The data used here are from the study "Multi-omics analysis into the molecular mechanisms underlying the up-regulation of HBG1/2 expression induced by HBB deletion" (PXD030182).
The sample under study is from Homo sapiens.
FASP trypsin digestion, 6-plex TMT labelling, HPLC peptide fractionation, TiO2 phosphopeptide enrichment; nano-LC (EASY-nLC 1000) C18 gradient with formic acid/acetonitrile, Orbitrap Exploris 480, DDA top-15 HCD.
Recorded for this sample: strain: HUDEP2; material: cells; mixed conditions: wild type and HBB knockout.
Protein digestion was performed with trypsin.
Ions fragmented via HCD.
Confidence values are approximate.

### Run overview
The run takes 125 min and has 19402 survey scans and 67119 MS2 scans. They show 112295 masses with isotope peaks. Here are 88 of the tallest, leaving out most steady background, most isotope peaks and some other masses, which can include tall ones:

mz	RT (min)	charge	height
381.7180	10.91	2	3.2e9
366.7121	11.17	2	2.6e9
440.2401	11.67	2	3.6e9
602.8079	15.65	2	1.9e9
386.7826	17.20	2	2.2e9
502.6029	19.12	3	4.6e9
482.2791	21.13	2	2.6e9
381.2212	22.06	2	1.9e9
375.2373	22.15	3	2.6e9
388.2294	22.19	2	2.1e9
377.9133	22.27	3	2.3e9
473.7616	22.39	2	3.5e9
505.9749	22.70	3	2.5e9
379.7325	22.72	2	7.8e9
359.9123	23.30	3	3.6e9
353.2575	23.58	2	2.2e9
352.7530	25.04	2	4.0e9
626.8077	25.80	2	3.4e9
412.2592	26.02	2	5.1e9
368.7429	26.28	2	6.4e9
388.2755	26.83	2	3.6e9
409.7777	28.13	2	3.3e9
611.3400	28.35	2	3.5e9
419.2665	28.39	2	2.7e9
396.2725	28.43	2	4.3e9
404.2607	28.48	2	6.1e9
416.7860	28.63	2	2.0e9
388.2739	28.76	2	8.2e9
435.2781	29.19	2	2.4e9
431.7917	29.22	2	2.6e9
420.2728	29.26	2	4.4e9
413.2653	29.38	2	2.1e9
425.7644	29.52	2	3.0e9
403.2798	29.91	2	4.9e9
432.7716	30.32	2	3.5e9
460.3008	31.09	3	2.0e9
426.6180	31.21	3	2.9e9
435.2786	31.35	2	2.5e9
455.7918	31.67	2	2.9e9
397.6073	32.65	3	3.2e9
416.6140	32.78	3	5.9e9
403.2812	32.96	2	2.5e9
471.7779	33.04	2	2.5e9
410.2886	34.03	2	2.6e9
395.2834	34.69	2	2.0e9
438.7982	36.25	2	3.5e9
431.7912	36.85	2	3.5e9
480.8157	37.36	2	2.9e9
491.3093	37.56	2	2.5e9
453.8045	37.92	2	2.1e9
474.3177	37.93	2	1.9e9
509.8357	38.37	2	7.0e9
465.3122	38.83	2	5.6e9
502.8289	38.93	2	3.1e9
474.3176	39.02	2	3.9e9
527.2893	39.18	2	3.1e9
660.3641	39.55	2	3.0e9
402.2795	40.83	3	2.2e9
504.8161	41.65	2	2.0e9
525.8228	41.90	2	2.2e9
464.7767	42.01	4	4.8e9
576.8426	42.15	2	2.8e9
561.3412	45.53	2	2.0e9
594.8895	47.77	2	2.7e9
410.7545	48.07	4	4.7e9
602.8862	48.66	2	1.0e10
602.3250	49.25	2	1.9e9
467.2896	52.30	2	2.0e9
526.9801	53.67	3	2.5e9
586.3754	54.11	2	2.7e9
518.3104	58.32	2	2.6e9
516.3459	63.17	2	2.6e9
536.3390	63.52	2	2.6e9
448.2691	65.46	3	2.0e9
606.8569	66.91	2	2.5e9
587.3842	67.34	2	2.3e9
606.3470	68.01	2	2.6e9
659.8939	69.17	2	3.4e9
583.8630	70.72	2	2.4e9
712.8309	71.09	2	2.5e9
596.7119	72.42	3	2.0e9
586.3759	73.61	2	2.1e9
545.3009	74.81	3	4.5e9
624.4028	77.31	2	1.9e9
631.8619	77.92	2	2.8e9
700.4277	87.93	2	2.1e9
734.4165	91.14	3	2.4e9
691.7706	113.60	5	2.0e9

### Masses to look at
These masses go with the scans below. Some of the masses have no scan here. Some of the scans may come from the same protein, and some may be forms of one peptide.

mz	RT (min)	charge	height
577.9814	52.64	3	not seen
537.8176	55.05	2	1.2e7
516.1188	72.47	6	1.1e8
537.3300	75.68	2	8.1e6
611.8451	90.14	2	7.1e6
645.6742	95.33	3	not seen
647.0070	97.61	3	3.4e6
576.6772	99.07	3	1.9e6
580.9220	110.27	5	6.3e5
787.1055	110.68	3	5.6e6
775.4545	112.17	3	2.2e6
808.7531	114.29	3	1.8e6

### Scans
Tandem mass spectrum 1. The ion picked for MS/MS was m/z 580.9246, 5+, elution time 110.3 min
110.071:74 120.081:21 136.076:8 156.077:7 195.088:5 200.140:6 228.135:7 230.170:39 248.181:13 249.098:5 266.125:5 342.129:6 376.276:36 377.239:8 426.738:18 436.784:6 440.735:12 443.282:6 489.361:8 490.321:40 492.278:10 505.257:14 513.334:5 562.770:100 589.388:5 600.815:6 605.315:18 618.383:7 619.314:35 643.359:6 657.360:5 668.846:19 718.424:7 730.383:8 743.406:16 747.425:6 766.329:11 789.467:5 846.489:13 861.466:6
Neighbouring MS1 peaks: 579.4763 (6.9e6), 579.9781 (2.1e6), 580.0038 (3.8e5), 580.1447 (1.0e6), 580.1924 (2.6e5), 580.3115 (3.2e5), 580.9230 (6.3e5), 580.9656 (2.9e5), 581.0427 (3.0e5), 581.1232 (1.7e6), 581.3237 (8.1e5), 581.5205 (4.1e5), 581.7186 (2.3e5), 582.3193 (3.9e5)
Assignment: [TMT6plex]-AAAWGGHEDIVLNLLQHGAEVNK[TMT6plex]
How sure: 0.99
Peak assignments:
* 376.276 = y1+
* 490.321 = y2+
* 589.388 = y3+
* 718.424 = y4+
* 789.467 = y5+
* 846.489 = y6+
* 492.278 = y7++
* 443.282 = b3+
* 743.406 = b6+
* 440.735 = b7++
* 505.257 = b8++
* 562.770 = b9++
* 619.314 = b10++
* 668.846 = b11++
* 195.088 = int(GH)
* 200.140 = int(LN-CO)
* 228.135 = int(LN)
* 266.125 = int(QH)
* 110.071 = Imm-H
* 230.170 = intact tag

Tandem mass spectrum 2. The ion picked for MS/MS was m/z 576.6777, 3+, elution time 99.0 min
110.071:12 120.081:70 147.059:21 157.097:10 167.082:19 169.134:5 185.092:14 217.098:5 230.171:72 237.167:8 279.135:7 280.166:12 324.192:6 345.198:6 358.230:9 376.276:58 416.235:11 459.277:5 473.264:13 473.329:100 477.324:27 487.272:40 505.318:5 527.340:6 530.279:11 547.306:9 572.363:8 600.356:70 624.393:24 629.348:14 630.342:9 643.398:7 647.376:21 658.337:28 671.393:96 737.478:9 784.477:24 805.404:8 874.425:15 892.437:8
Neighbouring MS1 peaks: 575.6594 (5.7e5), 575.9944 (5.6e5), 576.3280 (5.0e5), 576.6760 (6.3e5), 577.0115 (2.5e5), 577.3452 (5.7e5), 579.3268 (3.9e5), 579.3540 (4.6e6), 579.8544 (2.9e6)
Assignment: [+229.1629]-DAALALPSLC[+71.0371]PK[+229.1629]
How sure: 0.90
Peak assignments:
* 376.276 = y1+
* 473.329 = y2+
* 237.167 = y2++
* 647.376 = y3+
* 324.192 = y3++
* 345.198 = b1+
* 416.235 = b2+
* 487.272 = b3+
* 600.356 = b4+
* 671.393 = b5+
* 784.477 = b6+
* 459.277 = a3+
* 572.363 = a4+
* 643.398 = a5+
* 157.097 = int(PS-CO)
* 167.082 = int(PS-H2O)
* 185.092 = int(PS)
* 230.171 = intact tag
Likely co-fragmented peptide: [TMT6plex]-QDGQFSVLFTK[TMT6plex], 3+, precursor 576.67. Ions: y2+ 477.324, b3+ 530.279, y3+ 624.393, b4+ 658.337, y4+ 737.478, b5+ 805.404, b6+ 892.437

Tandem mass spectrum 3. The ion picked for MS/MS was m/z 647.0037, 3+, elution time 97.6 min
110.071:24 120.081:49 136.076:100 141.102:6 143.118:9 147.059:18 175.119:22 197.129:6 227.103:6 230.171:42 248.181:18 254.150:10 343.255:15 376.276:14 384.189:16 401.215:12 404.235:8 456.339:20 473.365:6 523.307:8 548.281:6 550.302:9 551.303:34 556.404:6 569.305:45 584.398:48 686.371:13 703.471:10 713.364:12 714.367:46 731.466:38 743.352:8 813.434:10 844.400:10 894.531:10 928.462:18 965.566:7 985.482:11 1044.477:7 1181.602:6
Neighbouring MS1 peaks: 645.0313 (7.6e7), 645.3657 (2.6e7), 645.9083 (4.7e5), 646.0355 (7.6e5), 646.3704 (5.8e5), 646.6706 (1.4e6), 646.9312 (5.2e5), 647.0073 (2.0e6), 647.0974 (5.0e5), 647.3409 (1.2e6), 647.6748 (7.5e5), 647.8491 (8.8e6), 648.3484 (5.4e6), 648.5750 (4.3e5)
Assignment: [+229.1629]-LLQFYAETC[+71.0371]PAPER as its M+1 isotope
How sure: 0.90
Peak assignments:
* 175.119 = y1+
* 401.215 = y3+
* 569.305 = y5+
* 743.352 = y6+
* 844.400 = y7+
* 1044.477 = y9+
* 343.255 = b1+
* 456.339 = b2+
* 584.398 = b3+
* 731.466 = b4+
* 894.531 = b5+
* 965.566 = b6+
* 384.189 = y3-NH3+
* 556.404 = a3+
* 703.471 = a4+
* 227.103 = int(PE)
* 120.081 = Imm-F
* 136.076 = Imm-Y
* 230.171 = intact tag

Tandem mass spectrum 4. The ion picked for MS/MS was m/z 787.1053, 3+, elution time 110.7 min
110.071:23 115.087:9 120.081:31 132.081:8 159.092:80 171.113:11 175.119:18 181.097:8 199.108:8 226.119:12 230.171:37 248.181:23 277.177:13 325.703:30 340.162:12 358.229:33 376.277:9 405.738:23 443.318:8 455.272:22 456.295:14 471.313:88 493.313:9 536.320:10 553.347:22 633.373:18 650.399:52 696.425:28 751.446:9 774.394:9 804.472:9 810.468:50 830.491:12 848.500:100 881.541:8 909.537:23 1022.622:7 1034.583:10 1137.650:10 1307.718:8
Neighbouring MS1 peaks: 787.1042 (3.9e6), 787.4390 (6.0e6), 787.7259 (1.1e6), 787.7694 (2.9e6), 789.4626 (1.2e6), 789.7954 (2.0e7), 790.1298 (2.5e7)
Assignment: [TMT6plex]-QLPQNVLDTSWPTPPPALR
How sure: 0.99
Peak assignments:
* 175.119 = y1+
* 456.295 = y4+
* 553.347 = y5+
* 277.177 = y5++
* 650.399 = y6+
* 325.703 = y6++
* 751.446 = y7+
* 848.500 = y8+
* 1034.583 = y9+
* 358.229 = b1+
* 471.313 = b2+
* 696.425 = b4+
* 810.468 = b5+
* 909.537 = b6+
* 1022.622 = b7+
* 1137.650 = b8+
* 536.320 = y5-NH3+
* 633.373 = y6-NH3+
* 830.491 = y8-H2O+
* 1307.718 = b10-H2O+
* 443.318 = a2+
* 881.541 = a6+
* 171.113 = int(PT-CO)
* 181.097 = int(PT-H2O)
* 199.108 = int(PT)
* 226.119 = int(PQ)
* 340.162 = int(PQN)
* 159.092 = Imm-W
* 230.171 = intact tag

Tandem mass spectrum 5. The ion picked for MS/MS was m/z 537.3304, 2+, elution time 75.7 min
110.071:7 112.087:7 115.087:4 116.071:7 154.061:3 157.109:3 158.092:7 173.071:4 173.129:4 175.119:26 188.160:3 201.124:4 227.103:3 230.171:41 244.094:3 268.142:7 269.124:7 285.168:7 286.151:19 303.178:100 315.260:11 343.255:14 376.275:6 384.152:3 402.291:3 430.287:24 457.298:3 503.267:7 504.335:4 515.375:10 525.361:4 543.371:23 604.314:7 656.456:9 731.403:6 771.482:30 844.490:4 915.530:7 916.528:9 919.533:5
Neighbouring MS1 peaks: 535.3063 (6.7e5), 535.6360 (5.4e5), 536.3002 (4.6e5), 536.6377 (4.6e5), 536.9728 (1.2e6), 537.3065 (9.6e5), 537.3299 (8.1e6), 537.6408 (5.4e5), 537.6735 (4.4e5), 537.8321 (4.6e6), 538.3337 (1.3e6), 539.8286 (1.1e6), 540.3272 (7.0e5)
Assignment: [TMT6plex]-LSLLDQR
How sure: 0.99
Peak assignments:
* 175.119 = y1+
* 303.178 = y2+
* 731.403 = y6+
* 343.255 = b1+
* 430.287 = b2+
* 543.371 = b3+
* 656.456 = b4+
* 771.482 = b5+
* 157.109 = y1-H2O+
* 158.092 = y1-NH3+
* 285.168 = y2-H2O+
* 286.151 = y2-NH3+
* 525.361 = b3-H2O+
* 315.260 = a1+
* 402.291 = a2+
* 515.375 = a3+
* 173.129 = int(SL-CO)
* 201.124 = int(SL)
* 244.094 = int(DQ)
* 112.087 = Imm-R-NH3
* 230.171 = intact tag

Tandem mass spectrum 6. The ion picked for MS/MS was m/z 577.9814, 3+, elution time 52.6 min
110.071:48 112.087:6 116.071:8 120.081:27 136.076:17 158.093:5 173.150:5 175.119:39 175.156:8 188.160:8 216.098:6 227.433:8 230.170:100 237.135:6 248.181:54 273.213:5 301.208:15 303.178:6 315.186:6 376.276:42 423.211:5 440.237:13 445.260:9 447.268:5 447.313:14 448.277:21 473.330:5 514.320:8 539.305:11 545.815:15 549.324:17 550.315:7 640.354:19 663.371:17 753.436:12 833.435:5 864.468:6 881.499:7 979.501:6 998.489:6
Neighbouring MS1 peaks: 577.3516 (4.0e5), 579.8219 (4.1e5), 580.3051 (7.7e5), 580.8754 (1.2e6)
Assignment: [TMT6plex]-AFTNTSQLTVHQR
How sure: 0.99
Peak assignments:
* 175.119 = y1+
* 303.178 = y2+
* 440.237 = y3+
* 539.305 = y4+
* 640.354 = y5+
* 753.436 = y6+
* 881.499 = y7+
* 301.208 = b1+
* 448.277 = b2+
* 549.324 = b3+
* 663.371 = b4+
* 979.501 = b7+
* 158.093 = y1-NH3+
* 423.211 = y3-NH3+
* 864.468 = y7-NH3+
* 833.435 = b6-H2O+
* 273.213 = a1+
* 216.098 = int(TN)
* 237.135 = int(VH)
* 110.071 = Imm-H
* 112.087 = Imm-R-NH3
* 120.081 = Imm-F
* 230.170 = intact tag

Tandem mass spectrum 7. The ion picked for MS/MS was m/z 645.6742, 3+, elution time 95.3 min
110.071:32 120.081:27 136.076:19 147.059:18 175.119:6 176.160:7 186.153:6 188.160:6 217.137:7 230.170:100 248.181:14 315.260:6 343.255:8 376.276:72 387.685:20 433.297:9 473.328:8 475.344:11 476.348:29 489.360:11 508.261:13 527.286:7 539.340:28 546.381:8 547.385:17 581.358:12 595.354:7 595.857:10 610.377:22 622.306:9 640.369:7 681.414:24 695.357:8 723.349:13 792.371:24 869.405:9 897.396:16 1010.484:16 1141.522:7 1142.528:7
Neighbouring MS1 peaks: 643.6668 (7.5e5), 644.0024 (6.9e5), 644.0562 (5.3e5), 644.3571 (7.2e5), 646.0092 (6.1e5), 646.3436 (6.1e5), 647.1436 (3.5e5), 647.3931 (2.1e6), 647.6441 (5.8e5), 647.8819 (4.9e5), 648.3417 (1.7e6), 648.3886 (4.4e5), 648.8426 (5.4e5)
Assignment: [+229.1629]-YDNTC[+71.0371]LMIAAYK[+229.1629]
How sure: 0.90
Peak assignments:
* 376.276 = y1+
* 539.340 = y2+
* 610.377 = y3+
* 681.414 = y4+
* 508.261 = b2+
* 622.306 = b3+
* 723.349 = b4+
* 897.396 = b5+
* 1010.484 = b6+
* 1141.522 = b7+
* 695.357 = a4+
* 869.405 = a5+
* 136.076 = Imm-Y
* 230.170 = intact tag
* 1142.528 = b7+ 13C

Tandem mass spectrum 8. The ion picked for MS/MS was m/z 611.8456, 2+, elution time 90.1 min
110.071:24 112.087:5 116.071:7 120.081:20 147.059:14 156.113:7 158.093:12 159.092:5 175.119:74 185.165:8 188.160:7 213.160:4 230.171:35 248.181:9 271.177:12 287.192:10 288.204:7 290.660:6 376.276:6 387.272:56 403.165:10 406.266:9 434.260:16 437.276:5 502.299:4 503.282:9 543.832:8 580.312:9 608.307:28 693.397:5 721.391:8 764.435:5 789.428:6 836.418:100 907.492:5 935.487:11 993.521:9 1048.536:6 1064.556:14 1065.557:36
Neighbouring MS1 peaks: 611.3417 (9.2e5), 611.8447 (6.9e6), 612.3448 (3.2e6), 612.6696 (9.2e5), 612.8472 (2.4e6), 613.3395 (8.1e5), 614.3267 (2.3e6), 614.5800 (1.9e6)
Assignment: [+229.1629]-GFC[+71.0371]LDVIR
How sure: 0.90
Peak assignments:
* 175.119 = y1+
* 288.204 = y2+
* 387.272 = y3+
* 502.299 = y4+
* 789.428 = y6+
* 287.192 = b1+
* 434.260 = b2+
* 608.307 = b3+
* 721.391 = b4+
* 836.418 = b5+
* 935.487 = b6+
* 158.093 = y1-NH3+
* 271.177 = y2-NH3+
* 406.266 = a2+
* 580.312 = a3+
* 693.397 = a4+
* 907.492 = a6+
* 185.165 = int(VI-CO)
* 213.160 = int(VI)
* 403.165 = int(C[+71.0371]LD)
* 112.087 = Imm-R-NH3
* 120.081 = Imm-F
* 230.171 = intact tag

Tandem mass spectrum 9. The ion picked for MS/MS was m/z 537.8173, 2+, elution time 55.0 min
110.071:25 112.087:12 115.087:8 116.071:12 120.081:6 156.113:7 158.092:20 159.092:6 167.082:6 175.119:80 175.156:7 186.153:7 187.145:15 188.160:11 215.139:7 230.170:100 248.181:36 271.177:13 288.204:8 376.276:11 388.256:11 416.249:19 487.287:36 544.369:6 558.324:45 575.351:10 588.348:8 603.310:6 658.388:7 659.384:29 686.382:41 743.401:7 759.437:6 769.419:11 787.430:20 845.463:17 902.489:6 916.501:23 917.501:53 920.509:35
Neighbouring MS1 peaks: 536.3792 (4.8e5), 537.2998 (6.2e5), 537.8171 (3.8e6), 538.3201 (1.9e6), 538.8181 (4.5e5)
Assignment: [TMT6plex]-WAAQTIR
How sure: 0.99
Peak assignments:
* 175.119 = y1+
* 288.204 = y2+
* 588.348 = y5+
* 659.384 = y6+
* 416.249 = b1+
* 487.287 = b2+
* 558.324 = b3+
* 686.382 = b4+
* 787.430 = b5+
* 158.092 = y1-NH3+
* 271.177 = y2-NH3+
* 769.419 = b5-H2O+
* 388.256 = a1+
* 658.388 = a4+
* 759.437 = a5+
* 187.145 = int(TI-CO)
* 215.139 = int(TI)
* 112.087 = Imm-R-NH3
* 159.092 = Imm-W
* 230.170 = intact tag

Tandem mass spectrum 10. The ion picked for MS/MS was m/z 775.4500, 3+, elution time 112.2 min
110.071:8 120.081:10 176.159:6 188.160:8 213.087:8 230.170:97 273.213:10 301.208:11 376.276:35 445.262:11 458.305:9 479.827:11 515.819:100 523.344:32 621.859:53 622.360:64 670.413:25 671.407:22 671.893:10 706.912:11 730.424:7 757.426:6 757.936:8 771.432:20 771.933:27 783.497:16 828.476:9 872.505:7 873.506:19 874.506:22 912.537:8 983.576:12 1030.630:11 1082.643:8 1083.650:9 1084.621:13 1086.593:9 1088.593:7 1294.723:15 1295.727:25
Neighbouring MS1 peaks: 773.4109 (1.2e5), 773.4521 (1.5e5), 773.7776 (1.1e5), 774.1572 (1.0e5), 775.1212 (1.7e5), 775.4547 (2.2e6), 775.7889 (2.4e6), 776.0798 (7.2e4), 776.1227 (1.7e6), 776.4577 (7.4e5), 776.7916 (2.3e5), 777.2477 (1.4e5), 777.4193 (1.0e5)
Assignment: [TMT6plex]-AGSLK[TMT6plex]DPDVAELFFK[TMT6plex]
How sure: 0.90
Peak assignments:
* 376.276 = y1+
* 523.344 = y2+
* 670.413 = y3+
* 783.497 = y4+
* 912.537 = y5+
* 983.576 = y6+
* 1082.643 = y7+
* 1294.723 = y9+
* 301.208 = b1+
* 445.262 = b3+
* 458.305 = b5++
* 1030.630 = b6+
* 515.819 = b6++
* 621.859 = b8++
* 706.912 = b10++
* 771.432 = b11++
* 273.213 = a1+
* 213.087 = int(DP)
* 120.081 = Imm-F
* 230.170 = intact tag
* 622.360 = b8++ 13C
* 771.933 = b11++ 13C
* 1083.650 = y7+ 13C

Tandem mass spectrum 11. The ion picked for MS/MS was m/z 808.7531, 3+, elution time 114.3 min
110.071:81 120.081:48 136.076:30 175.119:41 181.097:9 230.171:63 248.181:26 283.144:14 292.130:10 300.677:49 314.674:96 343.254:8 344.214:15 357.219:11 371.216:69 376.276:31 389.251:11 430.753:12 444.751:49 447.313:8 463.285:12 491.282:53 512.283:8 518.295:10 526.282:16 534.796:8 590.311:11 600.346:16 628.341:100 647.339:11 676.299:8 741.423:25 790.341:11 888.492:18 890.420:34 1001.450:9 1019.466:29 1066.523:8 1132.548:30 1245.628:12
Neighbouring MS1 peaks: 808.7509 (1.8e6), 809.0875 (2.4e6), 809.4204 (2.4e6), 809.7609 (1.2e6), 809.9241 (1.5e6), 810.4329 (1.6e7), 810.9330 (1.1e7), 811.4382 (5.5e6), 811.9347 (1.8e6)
Assignment: [TMT6plex]-NFHIFYQLLEGGEEETLR
How sure: 0.99
Peak assignments:
* 175.119 = y1+
* 389.251 = y3+
* 518.295 = y4+
* 647.339 = y5+
* 890.420 = y8+
* 1019.466 = y9+
* 1132.548 = y10+
* 1245.628 = y11+
* 344.214 = b1+
* 491.282 = b2+
* 628.341 = b3+
* 314.674 = b3++
* 741.423 = b4+
* 371.216 = b4++
* 888.492 = b5+
* 444.751 = b5++
* 526.282 = b6++
* 590.311 = b7++
* 1001.450 = y9-H2O+
* 463.285 = a2+
* 600.346 = a3+
* 292.130 = int(YQ)
* 110.071 = Imm-H
* 120.081 = Imm-F
* 136.076 = Imm-Y
* 230.171 = intact tag

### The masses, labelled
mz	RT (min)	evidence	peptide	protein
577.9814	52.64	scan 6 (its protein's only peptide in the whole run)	[TMT6plex]-AFTNTSQLTVHQR	ZNF624 (rests on one peptide)
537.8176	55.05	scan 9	[TMT6plex]-WAAQTIR	MYO1C
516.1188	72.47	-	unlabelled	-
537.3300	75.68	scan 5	[TMT6plex]-LSLLDQR	BACH1
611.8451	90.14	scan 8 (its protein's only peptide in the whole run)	[+229.1629]-GFC[+71.0371]LDVIR	BRMS1 (rests on one peptide)
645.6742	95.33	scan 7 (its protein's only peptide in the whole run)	[+229.1629]-YDNTC[+71.0371]LMIAAYK[+229.1629]	FEM1B (rests on one peptide)
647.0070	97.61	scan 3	[+229.1629]-LLQFYAETC[+71.0371]PAPER as its M+1 isotope	MYO1C
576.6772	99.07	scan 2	[+229.1629]-DAALALPSLC[+71.0371]PK[+229.1629]	BACH1
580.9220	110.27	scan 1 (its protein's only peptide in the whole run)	[TMT6plex]-AAAWGGHEDIVLNLLQHGAEVNK[TMT6plex]	ANKRD50 (rests on one peptide)
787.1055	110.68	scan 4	[TMT6plex]-QLPQNVLDTSWPTPPPALR	MYO1C
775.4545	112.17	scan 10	[TMT6plex]-AGSLK[TMT6plex]DPDVAELFFK[TMT6plex]	TAOK2
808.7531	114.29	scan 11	[TMT6plex]-NFHIFYQLLEGGEEETLR	MYO1C

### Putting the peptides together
- Scans 2 and 5: 2 peptides of Transcription regulator protein BACH1 (BACH1, O14867). These scans cover residues 157-163 and 215-226 of its 736 residues.
- Scans 3, 4, 9 and 11: 4 peptides of Unconventional myosin-Ic (MYO1C, O00159). These scans cover residues 153-166, 236-253, 782-788 and 823-841 of its 1063 residues.